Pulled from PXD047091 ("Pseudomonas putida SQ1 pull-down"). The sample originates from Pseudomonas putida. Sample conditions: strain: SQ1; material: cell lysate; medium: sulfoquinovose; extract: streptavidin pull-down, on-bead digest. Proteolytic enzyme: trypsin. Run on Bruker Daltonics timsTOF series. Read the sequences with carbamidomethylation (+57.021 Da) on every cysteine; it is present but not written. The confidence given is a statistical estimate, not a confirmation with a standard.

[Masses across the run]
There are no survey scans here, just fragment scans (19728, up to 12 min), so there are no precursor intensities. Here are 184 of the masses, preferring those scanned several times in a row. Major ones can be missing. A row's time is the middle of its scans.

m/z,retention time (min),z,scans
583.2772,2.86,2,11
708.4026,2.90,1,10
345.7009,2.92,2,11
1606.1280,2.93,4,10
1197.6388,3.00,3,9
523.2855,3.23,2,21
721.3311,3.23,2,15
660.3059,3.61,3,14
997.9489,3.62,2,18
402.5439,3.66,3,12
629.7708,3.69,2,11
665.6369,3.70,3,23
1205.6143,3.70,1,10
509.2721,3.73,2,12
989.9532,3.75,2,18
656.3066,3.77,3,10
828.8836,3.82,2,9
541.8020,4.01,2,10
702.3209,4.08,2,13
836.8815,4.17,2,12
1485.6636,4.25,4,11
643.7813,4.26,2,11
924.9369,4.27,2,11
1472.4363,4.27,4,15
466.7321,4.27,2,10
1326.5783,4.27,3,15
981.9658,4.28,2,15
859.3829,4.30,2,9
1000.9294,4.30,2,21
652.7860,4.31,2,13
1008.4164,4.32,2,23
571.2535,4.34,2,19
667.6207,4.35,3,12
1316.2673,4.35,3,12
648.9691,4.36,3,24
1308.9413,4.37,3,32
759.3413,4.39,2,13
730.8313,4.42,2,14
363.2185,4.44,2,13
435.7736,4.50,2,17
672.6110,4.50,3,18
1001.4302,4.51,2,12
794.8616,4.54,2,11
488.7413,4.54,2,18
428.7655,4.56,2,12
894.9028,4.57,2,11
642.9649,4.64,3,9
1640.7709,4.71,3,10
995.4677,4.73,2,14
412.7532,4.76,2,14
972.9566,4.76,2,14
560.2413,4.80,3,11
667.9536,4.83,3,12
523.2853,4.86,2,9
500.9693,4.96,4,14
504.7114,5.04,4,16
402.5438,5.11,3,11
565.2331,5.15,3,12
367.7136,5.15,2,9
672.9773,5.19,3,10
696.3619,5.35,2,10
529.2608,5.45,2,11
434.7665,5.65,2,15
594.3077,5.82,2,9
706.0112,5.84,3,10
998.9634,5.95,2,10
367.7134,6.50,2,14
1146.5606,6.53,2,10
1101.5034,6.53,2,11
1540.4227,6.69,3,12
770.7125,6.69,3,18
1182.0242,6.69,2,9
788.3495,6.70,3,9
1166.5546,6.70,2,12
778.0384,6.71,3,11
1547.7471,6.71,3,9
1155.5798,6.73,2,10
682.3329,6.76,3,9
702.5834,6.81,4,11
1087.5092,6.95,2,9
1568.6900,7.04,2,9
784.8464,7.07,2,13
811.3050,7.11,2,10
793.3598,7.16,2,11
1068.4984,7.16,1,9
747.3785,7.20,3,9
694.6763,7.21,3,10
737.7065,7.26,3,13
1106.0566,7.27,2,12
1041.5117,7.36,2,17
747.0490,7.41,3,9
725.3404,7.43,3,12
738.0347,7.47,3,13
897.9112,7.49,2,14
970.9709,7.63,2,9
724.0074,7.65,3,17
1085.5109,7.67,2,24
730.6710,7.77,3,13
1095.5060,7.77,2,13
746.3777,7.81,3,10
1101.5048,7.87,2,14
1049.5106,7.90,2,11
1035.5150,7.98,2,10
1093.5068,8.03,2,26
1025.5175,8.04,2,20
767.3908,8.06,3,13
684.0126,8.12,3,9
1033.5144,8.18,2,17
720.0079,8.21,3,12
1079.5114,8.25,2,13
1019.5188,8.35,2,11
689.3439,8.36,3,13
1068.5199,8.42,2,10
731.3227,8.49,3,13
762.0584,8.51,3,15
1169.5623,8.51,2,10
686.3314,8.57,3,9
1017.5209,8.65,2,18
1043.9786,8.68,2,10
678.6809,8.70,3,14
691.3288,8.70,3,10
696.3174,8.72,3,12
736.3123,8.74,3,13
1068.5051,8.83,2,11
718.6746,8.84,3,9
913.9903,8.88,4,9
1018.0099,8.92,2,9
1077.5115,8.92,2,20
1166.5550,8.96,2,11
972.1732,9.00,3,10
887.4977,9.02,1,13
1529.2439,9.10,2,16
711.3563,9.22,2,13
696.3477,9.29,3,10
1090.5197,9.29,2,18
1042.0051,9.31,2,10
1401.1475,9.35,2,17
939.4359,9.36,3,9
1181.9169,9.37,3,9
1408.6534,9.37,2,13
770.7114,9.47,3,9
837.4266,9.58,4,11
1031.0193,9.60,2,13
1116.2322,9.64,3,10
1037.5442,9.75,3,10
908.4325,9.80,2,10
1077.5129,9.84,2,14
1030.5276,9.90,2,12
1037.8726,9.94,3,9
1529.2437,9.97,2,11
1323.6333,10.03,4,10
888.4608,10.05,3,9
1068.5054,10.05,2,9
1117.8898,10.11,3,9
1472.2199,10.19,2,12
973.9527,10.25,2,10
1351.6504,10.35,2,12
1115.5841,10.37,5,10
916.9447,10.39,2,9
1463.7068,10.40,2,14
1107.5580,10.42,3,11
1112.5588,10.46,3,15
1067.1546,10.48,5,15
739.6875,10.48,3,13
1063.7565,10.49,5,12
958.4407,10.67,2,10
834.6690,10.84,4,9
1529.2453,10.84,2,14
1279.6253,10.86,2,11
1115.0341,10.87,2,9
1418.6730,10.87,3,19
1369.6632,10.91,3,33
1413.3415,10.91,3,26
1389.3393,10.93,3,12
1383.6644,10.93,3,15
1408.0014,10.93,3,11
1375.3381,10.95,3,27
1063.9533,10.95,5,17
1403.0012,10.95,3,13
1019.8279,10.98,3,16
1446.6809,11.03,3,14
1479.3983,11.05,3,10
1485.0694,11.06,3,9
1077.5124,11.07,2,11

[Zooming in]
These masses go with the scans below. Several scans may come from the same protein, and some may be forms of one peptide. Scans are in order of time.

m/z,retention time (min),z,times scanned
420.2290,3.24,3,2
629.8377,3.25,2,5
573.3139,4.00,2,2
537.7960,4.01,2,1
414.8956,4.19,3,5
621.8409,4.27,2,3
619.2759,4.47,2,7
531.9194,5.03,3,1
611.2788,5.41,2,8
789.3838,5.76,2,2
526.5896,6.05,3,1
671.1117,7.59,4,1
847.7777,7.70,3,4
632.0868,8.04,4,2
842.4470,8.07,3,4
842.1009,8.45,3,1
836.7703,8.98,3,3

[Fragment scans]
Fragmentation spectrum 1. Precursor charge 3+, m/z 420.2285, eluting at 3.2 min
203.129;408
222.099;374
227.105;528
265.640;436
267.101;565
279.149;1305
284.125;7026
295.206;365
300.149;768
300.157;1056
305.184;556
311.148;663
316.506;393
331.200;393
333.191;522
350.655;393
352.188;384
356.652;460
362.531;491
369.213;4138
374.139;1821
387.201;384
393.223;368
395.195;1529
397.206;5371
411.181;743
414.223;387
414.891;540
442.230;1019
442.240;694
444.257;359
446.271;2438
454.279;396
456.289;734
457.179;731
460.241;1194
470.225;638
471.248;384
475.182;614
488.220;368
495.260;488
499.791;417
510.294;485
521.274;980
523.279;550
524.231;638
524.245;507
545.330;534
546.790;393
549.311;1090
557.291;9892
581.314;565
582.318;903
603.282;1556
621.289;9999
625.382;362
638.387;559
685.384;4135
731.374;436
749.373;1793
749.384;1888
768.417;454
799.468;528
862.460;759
Best hit: PADLLKPEM[+15.9949]TK
Conf.: 99%
Protein: a variant or close relative of Oxaloacetate decarboxylase subunit alpha (cfiA, A0A379KF64)
Labelled peaks: 279.149 (y5-CH4SO++), 284.125 (b3), 300.157 (internal ADL), 311.148 (y5++), 369.213 (a4), 374.139 (internal PEM[+15.9949]), 395.195 (y3), 397.206 (b4), 414.223 (p-H2O+++), 460.241 (y4-CH4SO), 475.182 (internal PEM[+15.9949]T), 510.294 (b5), 524.245 (y4), 549.311 (y10-CH4SO++), 557.291 (y5-CH4SO), 581.314 (y10++), 603.282 (y5-H2O), 621.289 (y5), 638.387 (b6), 685.384 (y6-CH4SO), 731.374 (y6-H2O), 749.384 (y6), 862.460 (y7)

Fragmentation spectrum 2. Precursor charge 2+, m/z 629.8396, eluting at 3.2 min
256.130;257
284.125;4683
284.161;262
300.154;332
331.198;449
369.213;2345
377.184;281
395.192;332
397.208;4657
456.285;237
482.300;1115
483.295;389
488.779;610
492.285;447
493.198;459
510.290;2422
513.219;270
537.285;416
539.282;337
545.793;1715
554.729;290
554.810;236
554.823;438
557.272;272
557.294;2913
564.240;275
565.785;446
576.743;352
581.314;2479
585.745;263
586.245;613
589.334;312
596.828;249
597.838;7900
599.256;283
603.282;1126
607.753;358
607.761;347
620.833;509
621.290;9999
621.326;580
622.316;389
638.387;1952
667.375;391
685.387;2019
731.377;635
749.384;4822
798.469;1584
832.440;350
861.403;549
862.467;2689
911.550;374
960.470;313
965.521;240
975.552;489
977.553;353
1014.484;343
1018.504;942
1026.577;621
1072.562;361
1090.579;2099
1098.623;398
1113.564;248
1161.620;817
Same neutral mass as scan 1, at another charge and at about the same time. Recurring here: scan 1's b4, b5, b6, y3, y5, y6, y7 and y10++.
Best hit: PADLLKPEM[+15.9949]TK
Conf.: 99%
Protein: a variant or close relative of Oxaloacetate decarboxylase subunit alpha (cfiA, A0A379KF64)
Labelled peaks: 256.130 (a3), 284.125 (b3), 300.154 (internal ADL), 331.198 (y3-CH4SO), 369.213 (a4), 377.184 (y3-H2O), 395.192 (y3), 397.208 (b4), 492.285 (b5-H2O), 510.290 (b5), 537.285 (y9-NH3++), 545.793 (y9++), 557.294 (y5-CH4SO), 581.314 (y10++), 597.838 (p-CH4SO++), 603.282 (y5-H2O), 620.833 (p-H2O++), 621.290 (y5), 621.326 (p-NH3++), 638.387 (b6), 685.387 (y6-CH4SO), 731.377 (y6-H2O), 749.384 (y6), 798.469 (y7-CH4SO), 862.467 (y7), 911.550 (y8-CH4SO), 975.552 (y8), 1026.577 (y9-CH4SO), 1072.562 (y9-H2O), 1090.579 (y9), 1161.620 (y10)

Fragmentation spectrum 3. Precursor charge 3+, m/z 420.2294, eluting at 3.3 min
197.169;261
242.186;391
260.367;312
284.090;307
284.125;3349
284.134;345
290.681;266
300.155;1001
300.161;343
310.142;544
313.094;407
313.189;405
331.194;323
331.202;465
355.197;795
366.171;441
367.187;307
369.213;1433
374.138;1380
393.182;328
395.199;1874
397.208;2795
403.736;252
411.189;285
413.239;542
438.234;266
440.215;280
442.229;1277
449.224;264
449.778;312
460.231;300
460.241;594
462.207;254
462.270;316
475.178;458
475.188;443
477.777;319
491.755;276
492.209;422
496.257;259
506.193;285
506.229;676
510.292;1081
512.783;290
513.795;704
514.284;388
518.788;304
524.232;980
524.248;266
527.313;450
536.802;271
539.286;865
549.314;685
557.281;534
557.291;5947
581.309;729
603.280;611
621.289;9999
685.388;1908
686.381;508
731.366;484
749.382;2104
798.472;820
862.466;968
Same neutral mass as scan 2, at another charge and at about the same time. Shared peaks include that scan's b3, b4, b5, y3, y5, y6, y7 and y10++.
Best hit: PADLLKPEM[+15.9949]TK
Conf.: 99%
Protein: a variant or close relative of Oxaloacetate decarboxylase subunit alpha (cfiA, A0A379KF64)
Labelled peaks: 242.186 (internal LK), 284.125 (b3), 300.155 (internal ADL), 331.194 (y3-CH4SO), 355.197 (internal KPE), 369.213 (a4), 374.138 (internal PEM[+15.9949]), 395.199 (y3), 397.208 (b4), 413.239 (internal ADLL), 460.241 (y4-CH4SO), 475.188 (internal PEM[+15.9949]T), 506.229 (y4-H2O), 510.292 (b5), 524.232 (y4), 549.314 (y10-CH4SO++), 557.291 (y5-CH4SO), 581.309 (y10++), 603.280 (y5-H2O), 621.289 (y5), 685.388 (y6-CH4SO), 731.366 (y6-H2O), 749.382 (y6), 798.472 (y7-CH4SO), 862.466 (y7)

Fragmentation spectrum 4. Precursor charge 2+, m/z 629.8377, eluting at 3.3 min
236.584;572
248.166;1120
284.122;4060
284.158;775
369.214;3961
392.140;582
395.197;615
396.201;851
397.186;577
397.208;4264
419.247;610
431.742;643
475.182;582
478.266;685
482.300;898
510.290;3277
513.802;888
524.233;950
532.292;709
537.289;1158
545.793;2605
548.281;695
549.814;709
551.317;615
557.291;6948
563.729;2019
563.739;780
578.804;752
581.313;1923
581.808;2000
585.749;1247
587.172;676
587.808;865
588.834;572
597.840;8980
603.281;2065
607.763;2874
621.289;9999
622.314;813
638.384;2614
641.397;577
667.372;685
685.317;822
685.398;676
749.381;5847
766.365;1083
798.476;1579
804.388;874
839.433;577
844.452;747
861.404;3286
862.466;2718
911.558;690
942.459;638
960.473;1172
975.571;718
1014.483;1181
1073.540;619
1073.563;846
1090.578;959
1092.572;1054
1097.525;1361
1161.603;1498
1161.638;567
The same neutral mass as scan 1, at another charge and at about the same time. The peaks in common include scan 1's b5, b6, y3, y4, y5, y6, y7 and y10++.
Best hit: PADLLKPEM[+15.9949]TK
Conf.: 99%
Protein: a variant or close relative of Oxaloacetate decarboxylase subunit alpha (cfiA, A0A379KF64)
Labelled peaks: 284.122 (b3), 369.214 (a4), 395.197 (y3), 397.208 (b4), 431.742 (y7++), 475.182 (internal PEM[+15.9949]T), 510.290 (b5), 524.233 (y4), 537.289 (y9-NH3++), 545.793 (y9++), 548.281 (b10-NH3++), 557.291 (y5-CH4SO), 581.313 (y10++), 597.840 (p-CH4SO++), 603.281 (y5-H2O), 621.289 (y5), 638.384 (b6), 749.381 (y6), 844.452 (y7-H2O), 862.466 (y7), 911.558 (y8-CH4SO), 975.571 (y8), 1073.563 (y9-NH3), 1090.578 (y9), 1161.603 (y10)

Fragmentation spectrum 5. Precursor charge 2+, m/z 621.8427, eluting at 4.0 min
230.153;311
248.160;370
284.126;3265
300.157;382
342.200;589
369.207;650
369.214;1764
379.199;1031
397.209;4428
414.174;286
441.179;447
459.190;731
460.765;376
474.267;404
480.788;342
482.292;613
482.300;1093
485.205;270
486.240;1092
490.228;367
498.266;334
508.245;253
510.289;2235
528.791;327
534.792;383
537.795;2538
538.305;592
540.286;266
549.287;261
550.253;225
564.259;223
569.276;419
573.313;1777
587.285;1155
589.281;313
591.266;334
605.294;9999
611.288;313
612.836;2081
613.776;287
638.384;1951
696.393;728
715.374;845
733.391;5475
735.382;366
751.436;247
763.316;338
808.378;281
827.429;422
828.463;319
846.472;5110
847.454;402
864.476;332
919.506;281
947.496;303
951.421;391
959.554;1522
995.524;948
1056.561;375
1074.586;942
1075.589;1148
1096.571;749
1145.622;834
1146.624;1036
Against scan 4, this peptide measures about 15.99 Da lighter. The peaks in common include scan 4's b3, b4, b5 and b6. Moved by the same mass: scan 4's y3 to 379.199, y4 to 508.245, y5 to 605.294, y6 to 733.391, y7 to 846.472.
Best hit: PADLLKPEMTK
Conf.: 99%
Protein: a variant or close relative of Oxaloacetate decarboxylase subunit alpha (cfiA, A0A379KF64)
Labelled peaks: 230.153 (y2-H2O), 248.160 (y2), 284.126 (b3), 300.157 (internal ADL), 342.200 (internal DLL), 369.214 (a4), 379.199 (y3), 397.209 (b4), 459.190 (internal PEMT), 482.300 (a5), 486.240 (internal KPEM), 490.228 (y4-H2O), 498.266 (b9++), 508.245 (y4), 510.289 (b5), 528.791 (y9-H2O++), 537.795 (y9++), 573.313 (y10++), 587.285 (y5-H2O), 605.294 (y5), 612.836 (p-H2O++), 638.384 (b6), 715.374 (y6-H2O), 733.391 (y6), 828.463 (y7-H2O), 846.472 (y7), 847.454 (b8-NH3), 864.476 (b8), 959.554 (y8), 995.524 (b9), 1056.561 (y9-H2O), 1074.586 (y9), 1075.589 (y9 isotope), 1096.571 (b10), 1145.622 (y10), 1146.624 (y10 isotope)

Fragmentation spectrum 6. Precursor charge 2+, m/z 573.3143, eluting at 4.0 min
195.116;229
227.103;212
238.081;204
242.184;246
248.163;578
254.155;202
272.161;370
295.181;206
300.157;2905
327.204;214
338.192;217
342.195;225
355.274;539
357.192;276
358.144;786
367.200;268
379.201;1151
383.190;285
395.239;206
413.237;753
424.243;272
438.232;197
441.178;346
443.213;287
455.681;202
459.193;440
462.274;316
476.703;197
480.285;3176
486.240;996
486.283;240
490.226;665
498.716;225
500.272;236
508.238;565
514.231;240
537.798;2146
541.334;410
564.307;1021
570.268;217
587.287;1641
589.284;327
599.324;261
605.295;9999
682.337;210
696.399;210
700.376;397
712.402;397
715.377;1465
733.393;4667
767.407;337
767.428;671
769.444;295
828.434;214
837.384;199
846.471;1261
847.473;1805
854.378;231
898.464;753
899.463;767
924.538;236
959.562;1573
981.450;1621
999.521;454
Relative to scan 5, this peptide measures about 97.06 Da lighter. Recurring here: scan 5's y2, y3, y4, y5, y6, y7, y8 and y9++. Moved by the same mass: that scan's b4 to 300.157 (b3 here), b5 to 413.237 (b4 here), b6 to 541.334 (b5 here), b8 to 767.428 (b7 here), b9 to 898.464 (b8 here).
Best hit: ADLLKPEMTK
Conf.: 99%
Protein: a variant or close relative of Oxaloacetate decarboxylase subunit alpha (cfiA, A0A379KF64)
Labelled peaks: 227.103 (internal PE), 242.184 (internal LK), 248.163 (y2), 272.161 (a3), 300.157 (b3), 355.274 (internal LLK), 358.144 (internal PEM), 367.200 (y6++), 379.201 (y3), 413.237 (b4), 459.193 (internal PEMT), 480.285 (y8++), 486.240 (internal KPEM), 490.226 (y4-H2O), 500.272 (b9++), 508.238 (y4), 537.798 (y9++), 541.334 (b5), 564.307 (p-H2O++), 587.287 (y5-H2O), 605.295 (y5), 715.377 (y6-H2O), 733.393 (y6), 767.428 (b7), 846.471 (y7), 898.464 (b8), 899.463 (b8 isotope), 959.562 (y8), 999.521 (b9)

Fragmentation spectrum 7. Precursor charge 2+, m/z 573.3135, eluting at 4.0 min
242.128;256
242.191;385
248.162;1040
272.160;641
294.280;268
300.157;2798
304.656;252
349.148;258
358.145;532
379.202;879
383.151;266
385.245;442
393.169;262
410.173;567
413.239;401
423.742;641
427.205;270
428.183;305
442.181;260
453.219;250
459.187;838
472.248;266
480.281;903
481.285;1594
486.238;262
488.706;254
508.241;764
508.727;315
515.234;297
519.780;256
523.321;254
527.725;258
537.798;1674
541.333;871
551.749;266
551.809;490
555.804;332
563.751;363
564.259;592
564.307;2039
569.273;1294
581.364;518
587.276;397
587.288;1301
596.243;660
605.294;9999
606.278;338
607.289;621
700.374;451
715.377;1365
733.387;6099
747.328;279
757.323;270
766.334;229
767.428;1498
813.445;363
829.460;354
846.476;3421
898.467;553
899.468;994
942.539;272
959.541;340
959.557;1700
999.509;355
The same precursor as scan 6 and at about the same time. Shared peaks include that scan's y3, y4, y5, y6, y7, y8, y8++ and y9++.
Best hit: ADLLKPEMTK
Conf.: 99%
Protein: a variant or close relative of Oxaloacetate decarboxylase subunit alpha (cfiA, A0A379KF64)
Labelled peaks: 248.162 (y2), 272.160 (a3), 300.157 (b3), 358.145 (internal PEM), 379.202 (y3), 385.245 (a4), 413.239 (b4), 423.742 (y7++), 459.187 (internal PEMT), 480.281 (y8++), 486.238 (internal KPEM), 508.241 (y4), 523.321 (b5-H2O), 537.798 (y9++), 541.333 (b5), 564.307 (p-H2O++), 587.288 (y5-H2O), 605.294 (y5), 715.377 (y6-H2O), 733.387 (y6), 767.428 (b7), 829.460 (y7-NH3), 846.476 (y7), 898.467 (b8), 942.539 (y8-NH3), 959.557 (y8), 999.509 (b9)

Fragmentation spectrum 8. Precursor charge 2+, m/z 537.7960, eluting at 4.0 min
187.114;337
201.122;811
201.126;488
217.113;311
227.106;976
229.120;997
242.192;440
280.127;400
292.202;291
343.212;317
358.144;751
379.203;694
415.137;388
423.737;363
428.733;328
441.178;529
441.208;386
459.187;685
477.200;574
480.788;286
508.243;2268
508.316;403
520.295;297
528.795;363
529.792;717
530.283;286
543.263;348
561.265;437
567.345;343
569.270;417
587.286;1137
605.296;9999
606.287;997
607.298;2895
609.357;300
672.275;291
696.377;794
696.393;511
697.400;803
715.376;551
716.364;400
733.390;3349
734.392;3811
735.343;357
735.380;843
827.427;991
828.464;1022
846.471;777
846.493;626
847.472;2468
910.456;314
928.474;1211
Compared with scan 7, the neutral mass is about 71.03 Da lighter. Recurring here: that scan's y3, y4, y5, y6, y7 and y7++. Shifted by that mass: that scan's b3 to 229.120 (b2 here), b7 to 696.393 (b6 here), b8 to 827.427 (b7 here), b9 to 928.474 (b8 here).
Best hit: DLLKPEMTK
Conf.: 99%
Protein: a variant or close relative of Oxaloacetate decarboxylase subunit alpha (cfiA, A0A379KF64)
Labelled peaks: 201.122 (a2), 229.120 (b2), 358.144 (internal PEM), 379.203 (y3), 423.737 (y7++), 459.187 (internal PEMT), 508.243 (y4), 528.795 (p-H2O++), 567.345 (b5), 587.286 (y5-H2O), 605.296 (y5), 696.393 (b6), 715.376 (y6-H2O), 716.364 (y6-NH3), 733.390 (y6), 827.427 (b7), 828.464 (y7-H2O), 846.471 (y7), 910.456 (b8-H2O), 928.474 (b8)

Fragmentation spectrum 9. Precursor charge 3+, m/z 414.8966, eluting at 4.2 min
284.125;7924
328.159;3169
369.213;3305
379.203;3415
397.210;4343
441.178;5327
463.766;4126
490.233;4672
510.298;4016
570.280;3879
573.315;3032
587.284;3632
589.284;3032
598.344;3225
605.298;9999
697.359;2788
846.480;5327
The same neutral mass as scan 5, at another charge and at about the same time. The peaks in common include scan 5's b3, b4, b5, y3, y5, y7 and y10++.
Best hit: PADLLKPEMTK
Conf.: 99%
Protein: a variant or close relative of Oxaloacetate decarboxylase subunit alpha (cfiA, A0A379KF64)
Labelled peaks: 284.125 (b3), 369.213 (a4), 379.203 (y3), 397.210 (b4), 490.233 (y4-H2O), 510.298 (b5), 573.315 (y10++), 587.284 (y5-H2O), 605.298 (y5), 846.480 (y7)

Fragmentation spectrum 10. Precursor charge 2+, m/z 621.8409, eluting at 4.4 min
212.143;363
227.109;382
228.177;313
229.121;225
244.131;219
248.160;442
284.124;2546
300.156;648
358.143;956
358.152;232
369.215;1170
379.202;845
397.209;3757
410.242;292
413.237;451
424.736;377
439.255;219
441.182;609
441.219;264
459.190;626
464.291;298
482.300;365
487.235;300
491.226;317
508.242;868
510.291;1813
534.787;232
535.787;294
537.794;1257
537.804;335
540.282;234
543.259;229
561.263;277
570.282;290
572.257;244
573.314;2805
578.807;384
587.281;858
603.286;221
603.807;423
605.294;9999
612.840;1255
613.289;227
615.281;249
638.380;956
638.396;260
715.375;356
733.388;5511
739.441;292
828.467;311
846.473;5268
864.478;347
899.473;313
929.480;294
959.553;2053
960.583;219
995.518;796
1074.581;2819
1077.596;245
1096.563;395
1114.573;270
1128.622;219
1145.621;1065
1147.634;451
Same neutral mass as scan 9, in a different charge state and at about the same time. Recurring here: that scan's b3, b4, b5, y3, y5, y7 and y10++.
Best hit: PADLLKPEMTK
Conf.: 99%
Protein: a variant or close relative of Oxaloacetate decarboxylase subunit alpha (cfiA, A0A379KF64)
Labelled peaks: 248.160 (y2), 284.124 (b3), 300.156 (internal ADL), 358.143 (internal PEM), 369.215 (a4), 379.202 (y3), 397.209 (b4), 413.237 (internal ADLL), 459.190 (internal PEMT), 508.242 (y4), 510.291 (b5), 537.794 (y9++), 573.314 (y10++), 587.281 (y5-H2O), 605.294 (y5), 612.840 (p-H2O++), 638.380 (b6), 715.375 (y6-H2O), 733.388 (y6), 828.467 (y7-H2O), 846.473 (y7), 864.478 (b8), 959.553 (y8), 995.518 (b9), 1074.581 (y9), 1096.563 (b10), 1145.621 (y10)

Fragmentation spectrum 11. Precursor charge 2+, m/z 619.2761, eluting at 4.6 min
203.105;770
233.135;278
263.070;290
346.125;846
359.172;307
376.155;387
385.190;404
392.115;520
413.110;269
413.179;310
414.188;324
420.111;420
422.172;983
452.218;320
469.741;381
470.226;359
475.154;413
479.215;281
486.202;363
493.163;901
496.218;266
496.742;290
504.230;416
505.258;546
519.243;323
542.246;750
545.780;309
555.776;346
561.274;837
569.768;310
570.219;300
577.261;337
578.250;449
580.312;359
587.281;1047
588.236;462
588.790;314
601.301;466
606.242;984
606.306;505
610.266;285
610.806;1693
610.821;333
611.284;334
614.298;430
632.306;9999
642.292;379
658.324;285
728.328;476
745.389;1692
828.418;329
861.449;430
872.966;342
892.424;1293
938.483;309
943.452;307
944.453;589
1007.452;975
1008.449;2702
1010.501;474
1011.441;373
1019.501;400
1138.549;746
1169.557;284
Best hit: TEDM[+15.9949]LPICDK
Conf.: 99%
Protein: Oxaloacetate decarboxylase subunit alpha (cfiA, A0A379KF64)
Labelled peaks: 203.105 (a2), 263.070 (internal DM[+15.9949]), 346.125 (b3), 376.155 (internal DM[+15.9949]L), 392.115 (internal EDM[+15.9949]), 422.172 (y3), 475.154 (b4-H2O), 486.202 (internal PICD), 493.163 (b4), 504.230 (y8++), 542.246 (b5-CH4SO), 578.250 (a5), 588.236 (b5-H2O), 606.242 (b5), 610.266 (p-H2O++), 614.298 (y5-H2O), 632.306 (y5), 745.389 (y6), 892.424 (y7), 943.452 (y8-CH4SO), 1007.452 (y8)

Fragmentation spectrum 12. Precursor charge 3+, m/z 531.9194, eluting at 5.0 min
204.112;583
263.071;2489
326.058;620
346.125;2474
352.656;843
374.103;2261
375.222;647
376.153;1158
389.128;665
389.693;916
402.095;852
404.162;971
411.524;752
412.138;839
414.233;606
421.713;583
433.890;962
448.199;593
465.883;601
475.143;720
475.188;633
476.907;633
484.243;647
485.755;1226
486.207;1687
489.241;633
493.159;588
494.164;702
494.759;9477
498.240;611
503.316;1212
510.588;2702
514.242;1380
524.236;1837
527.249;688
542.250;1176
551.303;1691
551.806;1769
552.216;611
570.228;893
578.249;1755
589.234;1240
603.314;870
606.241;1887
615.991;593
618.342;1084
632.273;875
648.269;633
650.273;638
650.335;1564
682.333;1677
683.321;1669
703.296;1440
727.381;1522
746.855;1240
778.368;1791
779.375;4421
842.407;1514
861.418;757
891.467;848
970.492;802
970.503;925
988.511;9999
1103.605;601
Compared with scan 11, the neutral mass is about 356.20 Da heavier. The peaks in common include scan 11's b3, b4 and b5. Shifted by that mass, divided by the ion's charge: scan 11's y3 to 778.368 (y6 here), y5 to 988.511 (y8 here), y8++ to 682.333 (y11++ here).
Best hit: TEDM[+15.9949]LPICDKLDK
Conf.: 99%
Protein: Oxaloacetate decarboxylase subunit alpha (cfiA, A0A379KF64)
Labelled peaks: 263.071 (internal DM[+15.9949]), 346.125 (b3), 375.222 (y3), 376.153 (internal DM[+15.9949]L), 389.693 (y6++), 404.162 (internal CDK), 475.143 (b4-H2O), 485.755 (y8-H2O++), 493.159 (b4), 494.759 (y8++), 498.240 (y12+++), 503.316 (y4), 510.588 (p-CH4SO+++), 551.303 (y9++), 551.806 (y9++ isotope), 578.249 (a5), 606.241 (b5), 618.342 (y5), 650.335 (y11-CH4SO++), 682.333 (y11++), 703.296 (b6), 727.381 (internal PICDKL), 746.855 (y12++), 778.368 (y6), 891.467 (y7), 970.503 (y8-H2O), 988.511 (y8)

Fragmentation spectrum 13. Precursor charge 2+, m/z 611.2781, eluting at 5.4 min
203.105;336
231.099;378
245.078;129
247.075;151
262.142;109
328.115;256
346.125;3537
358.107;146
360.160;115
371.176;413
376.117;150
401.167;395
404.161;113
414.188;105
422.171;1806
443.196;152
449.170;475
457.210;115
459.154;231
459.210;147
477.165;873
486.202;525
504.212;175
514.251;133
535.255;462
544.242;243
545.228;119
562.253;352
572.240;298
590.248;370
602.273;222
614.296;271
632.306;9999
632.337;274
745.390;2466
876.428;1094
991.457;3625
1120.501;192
Compared with scan 11, this peptide measures about 16.00 Da lighter. Recurring here: scan 11's b3, y3, y5 and y6. Moved by the same mass: that scan's b4 to 477.165, b5 to 590.248, y7 to 876.428, y8 to 991.457.
Best hit: TEDMLPICDK
Conf.: 99%
Protein: Oxaloacetate decarboxylase subunit alpha (cfiA, A0A379KF64)
Labelled peaks: 203.105 (a2), 231.099 (b2), 245.078 (internal ED), 247.075 (internal DM), 262.142 (y2), 328.115 (b3-H2O), 346.125 (b3), 358.107 (internal EDM-H2O), 360.160 (internal DML), 371.176 (internal PIC), 376.117 (internal EDM), 404.161 (y3-H2O), 422.171 (y3), 449.170 (a4), 457.210 (internal DMLP), 459.154 (b4-H2O), 477.165 (b4), 486.202 (internal PICD), 535.255 (y4), 562.253 (a5), 572.240 (b5-H2O), 590.248 (b5), 602.273 (p-H2O++), 614.296 (y5-H2O), 632.306 (y5), 745.390 (y6), 876.428 (y7), 991.457 (y8), 1120.501 (y9)

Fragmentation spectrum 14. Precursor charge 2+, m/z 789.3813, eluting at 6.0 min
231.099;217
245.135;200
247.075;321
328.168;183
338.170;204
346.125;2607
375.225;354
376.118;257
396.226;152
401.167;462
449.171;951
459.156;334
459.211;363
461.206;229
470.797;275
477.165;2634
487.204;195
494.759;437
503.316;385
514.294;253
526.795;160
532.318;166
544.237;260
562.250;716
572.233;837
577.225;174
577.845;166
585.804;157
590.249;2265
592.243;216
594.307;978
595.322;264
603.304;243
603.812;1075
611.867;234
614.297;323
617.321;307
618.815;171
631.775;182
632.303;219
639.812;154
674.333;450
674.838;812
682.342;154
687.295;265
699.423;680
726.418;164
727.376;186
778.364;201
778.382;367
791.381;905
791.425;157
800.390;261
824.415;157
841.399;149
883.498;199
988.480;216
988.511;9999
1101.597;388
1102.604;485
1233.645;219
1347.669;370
Against scan 12, the neutral mass is about 15.99 Da lighter. Recurring here: scan 12's b3, y3, y4, y6, y8 and y8++. Shifted by that mass, divided by the ion's charge: that scan's b4 to 477.165, b5 to 590.249, b6 to 687.295, y11++ to 674.333.
Best hit: TEDMLPICDKLDK
Conf.: 99%
Protein: Oxaloacetate decarboxylase subunit alpha (cfiA, A0A379KF64)
Labelled peaks: 231.099 (b2), 247.075 (internal DM), 346.125 (b3), 375.225 (y3), 376.118 (internal EDM), 449.171 (a4), 459.156 (b4-H2O), 477.165 (b4), 494.759 (y8++), 503.316 (y4), 562.250 (a5), 572.233 (b5-H2O), 590.249 (b5), 614.297 (internal PICDK), 674.333 (y11++), 687.295 (b6), 727.376 (internal PICDKL), 778.382 (y6), 800.390 (b7), 988.511 (y8), 1101.597 (y9), 1102.604 (y9 isotope), 1347.669 (y11)

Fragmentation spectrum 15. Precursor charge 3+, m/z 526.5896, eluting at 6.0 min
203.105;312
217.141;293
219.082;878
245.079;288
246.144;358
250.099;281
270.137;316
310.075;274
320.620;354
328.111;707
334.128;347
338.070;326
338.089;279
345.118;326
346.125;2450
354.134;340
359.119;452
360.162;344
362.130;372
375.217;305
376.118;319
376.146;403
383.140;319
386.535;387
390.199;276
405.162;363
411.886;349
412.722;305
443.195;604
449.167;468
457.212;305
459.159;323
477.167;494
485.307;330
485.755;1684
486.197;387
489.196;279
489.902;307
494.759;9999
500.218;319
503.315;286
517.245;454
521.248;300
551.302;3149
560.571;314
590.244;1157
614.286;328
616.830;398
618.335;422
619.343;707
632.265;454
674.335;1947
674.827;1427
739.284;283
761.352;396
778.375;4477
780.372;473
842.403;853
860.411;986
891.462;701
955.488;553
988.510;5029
Same neutral mass as scan 14, in a different charge state and at about the same time. Shared peaks include scan 14's b4, b5, y3, y4, y6, y8, y8++ and y11++.
Best hit: TEDMLPICDKLDK
Conf.: 99%
Protein: Oxaloacetate decarboxylase subunit alpha (cfiA, A0A379KF64)
Labelled peaks: 203.105 (a2), 245.079 (internal ED), 328.111 (b3-H2O), 346.125 (b3), 375.217 (y3), 376.118 (internal EDM), 449.167 (a4), 457.212 (internal DMLP), 459.159 (b4-H2O), 477.167 (b4), 485.307 (y4-H2O), 485.755 (y8-H2O++), 486.197 (internal PICD), 494.759 (y8++), 503.315 (y4), 517.245 (internal ICDK), 551.302 (y9++), 590.244 (b5), 616.830 (y10++), 618.335 (y5), 674.335 (y11++), 761.352 (y6-NH3), 778.375 (y6), 891.462 (y7), 988.510 (y8)

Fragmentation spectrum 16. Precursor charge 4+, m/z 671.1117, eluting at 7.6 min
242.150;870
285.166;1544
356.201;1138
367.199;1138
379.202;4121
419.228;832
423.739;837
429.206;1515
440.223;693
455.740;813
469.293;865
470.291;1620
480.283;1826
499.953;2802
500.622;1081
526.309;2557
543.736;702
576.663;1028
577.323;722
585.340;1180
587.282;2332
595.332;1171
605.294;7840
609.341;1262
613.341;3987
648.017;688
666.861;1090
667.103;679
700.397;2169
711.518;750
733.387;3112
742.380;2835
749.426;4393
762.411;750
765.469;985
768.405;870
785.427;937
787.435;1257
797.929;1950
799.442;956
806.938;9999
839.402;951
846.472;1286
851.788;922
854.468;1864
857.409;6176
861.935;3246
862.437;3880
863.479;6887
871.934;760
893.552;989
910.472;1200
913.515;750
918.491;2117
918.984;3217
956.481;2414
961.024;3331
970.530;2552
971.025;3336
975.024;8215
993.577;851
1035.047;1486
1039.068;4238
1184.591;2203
Against scan 5, the neutral mass is about 1438.75 Da heavier. Shared peaks include scan 5's y3, y5, y6 and y7.
Best hit: RQAIGSEDVIDVRPADLLKPEMTK
Conf.: 99%
Protein: a variant or close relative of Oxaloacetate decarboxylase subunit alpha (cfiA, A0A379KF64)
Labelled peaks: 242.150 (internal AIG), 285.166 (b2), 356.201 (b3), 367.199 (y6++), 379.202 (y3), 423.739 (y7++), 429.206 (b8++), 440.223 (internal RPAD), 469.293 (b4), 480.283 (y8++), 499.953 (y13+++), 526.309 (b5), 587.282 (y5-H2O), 595.332 (b6-H2O), 605.294 (y5), 613.341 (b6), 666.861 (p-NH3++++), 733.387 (y6), 742.380 (b7), 749.426 (y13++), 768.405 (b21+++), 797.929 (y14-H2O++), 806.938 (y14++), 839.402 (b8-H2O), 846.472 (y7), 854.468 (y15-H2O++), 857.409 (b8), 861.935 (b16++), 862.437 (b16++ isotope), 863.479 (y15++), 918.491 (b17++), 918.984 (b17++ isotope), 956.481 (b9), 970.530 (y17++), 971.025 (y17++ isotope), 975.024 (b18++), 1035.047 (y18++), 1039.068 (b19++), 1184.591 (b11)

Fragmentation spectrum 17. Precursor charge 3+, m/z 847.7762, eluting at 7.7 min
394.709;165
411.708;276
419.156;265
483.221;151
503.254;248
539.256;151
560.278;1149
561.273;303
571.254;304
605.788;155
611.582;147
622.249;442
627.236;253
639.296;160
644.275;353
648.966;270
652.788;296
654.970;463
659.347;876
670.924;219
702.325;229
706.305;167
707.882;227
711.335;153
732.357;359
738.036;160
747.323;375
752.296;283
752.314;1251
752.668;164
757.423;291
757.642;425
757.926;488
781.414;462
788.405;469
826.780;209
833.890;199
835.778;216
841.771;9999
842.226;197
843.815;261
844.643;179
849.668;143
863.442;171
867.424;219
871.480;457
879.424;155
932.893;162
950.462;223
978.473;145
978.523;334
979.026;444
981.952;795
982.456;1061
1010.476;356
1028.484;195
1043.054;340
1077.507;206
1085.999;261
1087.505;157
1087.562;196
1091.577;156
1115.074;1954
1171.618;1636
Best hit: QAIGSEDVIDVRPADLLKPEM[+15.9949]TK
Conf.: 75%
Protein: a variant or close relative of Oxaloacetate decarboxylase subunit alpha (cfiA, A0A379KF64), if the peptide is right
Labelled peaks: 707.882 (y12++), 732.357 (y6-NH3), 757.423 (y13++), 757.926 (y13++ isotope), 781.414 (y21+++), 841.771 (p-H2O+++), 871.480 (y15++), 978.523 (y17++), 979.026 (y17++ isotope), 1010.476 (b10-H2O), 1028.484 (b10), 1043.054 (y18++), 1115.074 (y20++), 1171.618 (y21++)

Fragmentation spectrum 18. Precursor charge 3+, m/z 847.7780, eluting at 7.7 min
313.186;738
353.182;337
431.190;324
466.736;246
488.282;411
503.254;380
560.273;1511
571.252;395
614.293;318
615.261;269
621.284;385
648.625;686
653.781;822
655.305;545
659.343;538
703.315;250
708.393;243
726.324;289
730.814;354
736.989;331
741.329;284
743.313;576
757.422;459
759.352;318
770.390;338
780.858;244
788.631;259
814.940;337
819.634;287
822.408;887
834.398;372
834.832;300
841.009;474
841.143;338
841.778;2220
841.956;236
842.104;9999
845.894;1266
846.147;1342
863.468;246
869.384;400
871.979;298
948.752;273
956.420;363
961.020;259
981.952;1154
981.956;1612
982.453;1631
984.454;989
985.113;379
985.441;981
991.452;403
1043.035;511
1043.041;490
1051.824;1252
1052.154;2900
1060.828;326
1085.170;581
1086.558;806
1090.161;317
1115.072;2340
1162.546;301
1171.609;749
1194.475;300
Best hit: QAIGSEDVIDVRPADLLKPEM[+15.9949]TK
Conf.: 85%
Protein: a variant or close relative of Oxaloacetate decarboxylase subunit alpha (cfiA, A0A379KF64)
Labelled peaks: 313.186 (b3), 353.182 (b4-NH3), 488.282 (y8++), 621.284 (y5), 757.422 (y13++), 814.940 (y14++), 841.778 (p-H2O+++), 842.104 (p-NH3+++), 961.020 (b18++), 1043.041 (y18++), 1086.558 (y19++), 1115.072 (y20++), 1171.609 (y21++)

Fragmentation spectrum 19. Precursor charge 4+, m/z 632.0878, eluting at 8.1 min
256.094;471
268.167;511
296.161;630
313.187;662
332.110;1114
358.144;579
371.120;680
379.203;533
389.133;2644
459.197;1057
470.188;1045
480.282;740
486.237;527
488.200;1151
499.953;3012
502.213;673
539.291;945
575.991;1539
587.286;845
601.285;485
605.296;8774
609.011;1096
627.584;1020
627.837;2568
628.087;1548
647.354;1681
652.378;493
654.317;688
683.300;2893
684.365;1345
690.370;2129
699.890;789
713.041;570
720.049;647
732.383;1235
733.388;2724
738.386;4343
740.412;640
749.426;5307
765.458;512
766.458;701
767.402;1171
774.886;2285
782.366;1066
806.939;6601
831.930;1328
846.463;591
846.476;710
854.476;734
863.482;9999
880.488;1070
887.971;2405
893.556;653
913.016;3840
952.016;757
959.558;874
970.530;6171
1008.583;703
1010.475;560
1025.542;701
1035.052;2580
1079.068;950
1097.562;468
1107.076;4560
Against scan 18, this peptide measures about 15.99 Da lighter. The peaks in common include that scan's b3. Shifted by that mass, divided by the ion's charge: that scan's y5 to 605.296, y8++ to 480.282, y13++ to 749.426, y14++ to 806.939, y18++ to 1035.052.
Best hit: QAIGSEDVIDVRPADLLKPEMTK
Conf.: 99%
Protein: a variant or close relative of Oxaloacetate decarboxylase subunit alpha (cfiA, A0A379KF64)
Labelled peaks: 296.161 (b3-NH3), 313.187 (b3), 332.110 (internal SED), 358.144 (internal PEM), 379.203 (y3), 389.133 (internal GSED), 480.282 (y8++), 486.237 (internal KPEM), 499.953 (y13+++), 575.991 (y15+++), 587.286 (y5-H2O), 605.296 (y5), 609.011 (y16+++), 627.584 (p-H2O++++), 627.837 (p-H2O++++ isotope), 628.087 (p-H2O++++ 2nd isotope), 647.354 (y17+++), 683.300 (b7-H2O), 690.370 (y18+++), 699.890 (y12++), 733.388 (y6), 738.386 (y20+++), 749.426 (y13++), 774.886 (b15-H2O++), 782.366 (b8-H2O), 806.939 (y14++), 846.476 (y7), 854.476 (y15-H2O++), 863.482 (y15++), 887.971 (b17-H2O++), 913.016 (y16++), 952.016 (b18-H2O++), 959.558 (y8), 970.530 (y17++), 1010.475 (b10-H2O), 1035.052 (y18++), 1107.076 (y20++)

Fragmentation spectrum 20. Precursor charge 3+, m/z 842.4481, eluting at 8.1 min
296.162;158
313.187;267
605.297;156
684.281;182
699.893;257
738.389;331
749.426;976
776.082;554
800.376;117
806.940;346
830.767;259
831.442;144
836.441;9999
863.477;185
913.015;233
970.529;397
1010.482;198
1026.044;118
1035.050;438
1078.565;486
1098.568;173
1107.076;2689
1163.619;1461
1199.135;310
The same neutral mass as scan 19, in a different charge state and at about the same time. Recurring here: that scan's y13++, y14++, y15++, y16++, y17++, y18++, y20++ and y20+++.
Best hit: QAIGSEDVIDVRPADLLKPEMTK
Conf.: 99%
Protein: a variant or close relative of Oxaloacetate decarboxylase subunit alpha (cfiA, A0A379KF64)
Labelled peaks: 296.162 (b3-NH3), 313.187 (b3), 605.297 (y5), 684.281 (b7-NH3), 699.893 (y12++), 738.389 (y20+++), 749.426 (y13++), 776.082 (y21+++), 800.376 (b8), 806.940 (y14++), 836.441 (p-H2O+++), 863.477 (y15++), 913.015 (y16++), 970.529 (y17++), 1010.482 (b10-H2O), 1026.044 (y18-H2O++), 1035.050 (y18++), 1078.565 (y19++), 1098.568 (y20-NH3++), 1107.076 (y20++), 1163.619 (y21++), 1199.135 (y22++)

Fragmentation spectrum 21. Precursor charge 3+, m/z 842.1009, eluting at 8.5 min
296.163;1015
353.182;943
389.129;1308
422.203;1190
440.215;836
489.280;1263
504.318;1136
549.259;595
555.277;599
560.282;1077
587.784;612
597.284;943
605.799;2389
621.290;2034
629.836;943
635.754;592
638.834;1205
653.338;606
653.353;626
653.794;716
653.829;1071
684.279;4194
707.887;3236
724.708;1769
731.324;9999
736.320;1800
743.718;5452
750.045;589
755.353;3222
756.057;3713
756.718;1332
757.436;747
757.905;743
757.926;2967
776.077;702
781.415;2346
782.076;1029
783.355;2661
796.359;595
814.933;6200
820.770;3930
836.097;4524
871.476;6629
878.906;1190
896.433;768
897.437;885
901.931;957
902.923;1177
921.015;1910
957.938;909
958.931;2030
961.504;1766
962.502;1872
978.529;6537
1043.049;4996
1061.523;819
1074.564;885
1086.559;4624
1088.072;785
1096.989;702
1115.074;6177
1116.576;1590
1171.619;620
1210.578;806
Compared with scan 18, this peptide measures about 17.03 Da lighter. The peaks in common include scan 18's y5, y13++, y14++, y18++, y19++, y20++ and y21++.
Best hit: [-17.0265]-QAIGSEDVIDVRPADLLKPEM[+15.9949]TK
Conf.: 98%
Protein: a variant or close relative of Oxaloacetate decarboxylase subunit alpha (cfiA, A0A379KF64)
Labelled peaks: 296.163 (b3), 353.182 (b4), 389.129 (internal GSED), 422.203 (b5-H2O), 440.215 (b5), 621.290 (y5), 629.836 (y11++), 684.279 (b7), 707.887 (y12++), 743.718 (y20+++), 755.353 (a8), 757.436 (y13++), 781.415 (y21+++), 783.355 (b8), 814.933 (y14++), 820.770 (p-CH4SO+++), 836.097 (p-H2O+++), 871.476 (y15++), 896.433 (b9), 921.015 (y16++), 978.529 (y17++), 1043.049 (y18++), 1086.559 (y19++), 1115.074 (y20++), 1171.619 (y21++)

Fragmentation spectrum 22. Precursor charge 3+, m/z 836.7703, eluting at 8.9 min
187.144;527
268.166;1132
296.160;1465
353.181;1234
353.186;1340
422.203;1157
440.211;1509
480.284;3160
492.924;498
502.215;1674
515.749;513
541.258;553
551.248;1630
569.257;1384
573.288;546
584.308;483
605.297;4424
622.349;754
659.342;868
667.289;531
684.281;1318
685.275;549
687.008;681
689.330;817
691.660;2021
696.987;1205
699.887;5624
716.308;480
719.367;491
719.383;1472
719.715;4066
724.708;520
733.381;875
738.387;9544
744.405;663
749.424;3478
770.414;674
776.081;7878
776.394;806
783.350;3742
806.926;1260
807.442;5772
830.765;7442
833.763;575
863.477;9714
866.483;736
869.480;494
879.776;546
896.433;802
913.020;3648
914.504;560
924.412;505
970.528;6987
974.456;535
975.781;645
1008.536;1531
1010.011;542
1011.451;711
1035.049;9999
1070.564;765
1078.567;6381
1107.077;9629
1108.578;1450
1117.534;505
Compared with scan 21, the neutral mass is about 15.99 Da lighter. The peaks in common include that scan's b3, b4, b5, b7, b8 and b9. Moved by the same mass, divided by the ion's charge: that scan's y5 to 605.297, y12++ to 699.887, y13++ to 749.424, y14++ to 806.926, y15++ to 863.477.
Best hit: [-17.0265]-QAIGSEDVIDVRPADLLKPEMTK
Conf.: 99%
Protein: a variant or close relative of Oxaloacetate decarboxylase subunit alpha (cfiA, A0A379KF64)
Labelled peaks: 268.166 (a3), 296.160 (b3), 353.181 (b4), 422.203 (b5-H2O), 440.211 (b5), 480.284 (y8++), 541.258 (a6), 551.248 (b6-H2O), 569.257 (b6), 605.297 (y5), 684.281 (b7), 699.887 (y12++), 733.381 (y6), 738.387 (y20+++), 749.424 (y13++), 776.081 (y21+++), 783.350 (b8), 806.926 (y14++), 830.765 (p-H2O+++), 863.477 (y15++), 896.433 (b9), 913.020 (y16++), 970.528 (y17++), 1011.451 (b10), 1035.049 (y18++), 1078.567 (y19++), 1107.077 (y20++)

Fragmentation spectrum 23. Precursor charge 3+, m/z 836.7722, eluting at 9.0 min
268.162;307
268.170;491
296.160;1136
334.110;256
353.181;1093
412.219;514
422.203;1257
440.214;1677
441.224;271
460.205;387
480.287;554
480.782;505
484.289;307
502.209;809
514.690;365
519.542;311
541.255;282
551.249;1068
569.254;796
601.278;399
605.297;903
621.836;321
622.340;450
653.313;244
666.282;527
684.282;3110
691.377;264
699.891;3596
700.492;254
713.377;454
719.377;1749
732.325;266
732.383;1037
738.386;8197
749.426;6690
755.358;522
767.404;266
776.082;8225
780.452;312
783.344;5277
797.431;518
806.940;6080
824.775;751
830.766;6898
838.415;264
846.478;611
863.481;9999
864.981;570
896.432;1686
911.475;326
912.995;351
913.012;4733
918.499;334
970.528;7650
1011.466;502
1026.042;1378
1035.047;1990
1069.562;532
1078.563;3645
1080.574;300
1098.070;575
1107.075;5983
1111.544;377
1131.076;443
The same precursor as scan 22 and at about the same time. Shared peaks include scan 22's y15++, y16++, y17++, y18++, y19++, y20++, y20+++ and y21+++.
Best hit: [-17.0265]-QAIGSEDVIDVRPADLLKPEMTK
Conf.: 99%
Protein: a variant or close relative of Oxaloacetate decarboxylase subunit alpha (cfiA, A0A379KF64)
Labelled peaks: 268.162 (a3), 296.160 (b3), 353.181 (b4), 412.219 (a5), 422.203 (b5-H2O), 440.214 (b5), 480.287 (y8++), 484.289 (internal IDVR), 551.249 (b6-H2O), 569.254 (b6), 605.297 (y5), 621.836 (y11++), 622.340 (y11++ isotope), 666.282 (b7-H2O), 684.282 (b7), 691.377 (y12-NH3++), 699.891 (y12++), 738.386 (y20+++), 749.426 (y13++), 755.358 (a8), 776.082 (y21+++), 783.344 (b8), 806.940 (y14++), 830.766 (p-H2O+++), 846.478 (y7), 863.481 (y15++), 896.432 (b9), 913.012 (y16++), 970.528 (y17++), 1011.466 (b10), 1026.042 (y18-H2O++), 1035.047 (y18++), 1069.562 (y19-H2O++), 1078.563 (y19++), 1098.070 (y20-H2O++), 1107.075 (y20++), 1131.076 (b21++)

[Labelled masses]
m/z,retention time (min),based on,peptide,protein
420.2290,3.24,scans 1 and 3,PADLLKPEM[+15.9949]TK,a variant or close relative of cfiA
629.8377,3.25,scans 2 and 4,PADLLKPEM[+15.9949]TK,a variant or close relative of cfiA
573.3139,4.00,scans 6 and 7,ADLLKPEMTK,a variant or close relative of cfiA
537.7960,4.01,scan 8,DLLKPEMTK,a variant or close relative of cfiA
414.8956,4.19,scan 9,PADLLKPEMTK,a variant or close relative of cfiA
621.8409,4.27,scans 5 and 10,PADLLKPEMTK,a variant or close relative of cfiA
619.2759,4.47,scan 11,TEDM[+15.9949]LPICDK,cfiA
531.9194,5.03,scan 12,TEDM[+15.9949]LPICDKLDK,cfiA
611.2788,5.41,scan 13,TEDMLPICDK,cfiA
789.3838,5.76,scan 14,TEDMLPICDKLDK,cfiA
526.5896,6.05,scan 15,TEDMLPICDKLDK,cfiA
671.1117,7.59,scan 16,RQAIGSEDVIDVRPADLLKPEMTK,a variant or close relative of cfiA
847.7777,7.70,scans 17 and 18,QAIGSEDVIDVRPADLLKPEM[+15.9949]TK,a variant or close relative of cfiA
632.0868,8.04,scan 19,QAIGSEDVIDVRPADLLKPEMTK,a variant or close relative of cfiA
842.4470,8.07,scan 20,QAIGSEDVIDVRPADLLKPEMTK,a variant or close relative of cfiA
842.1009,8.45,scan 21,[-17.0265]-QAIGSEDVIDVRPADLLKPEM[+15.9949]TK,a variant or close relative of cfiA
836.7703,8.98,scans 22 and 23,[-17.0265]-QAIGSEDVIDVRPADLLKPEMTK,a variant or close relative of cfiA

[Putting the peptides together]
- Scans 1, 2, 3, 4, 5, 6, 7, 8, 9, 10, 11, 12, 13, 14, 15, 16, 18, 19, 20, 21, 22 and 23: 7 peptides of Oxaloacetate decarboxylase subunit alpha (cfiA, A0A379KF64) or of its close relatives. Scan 17 may belong here too.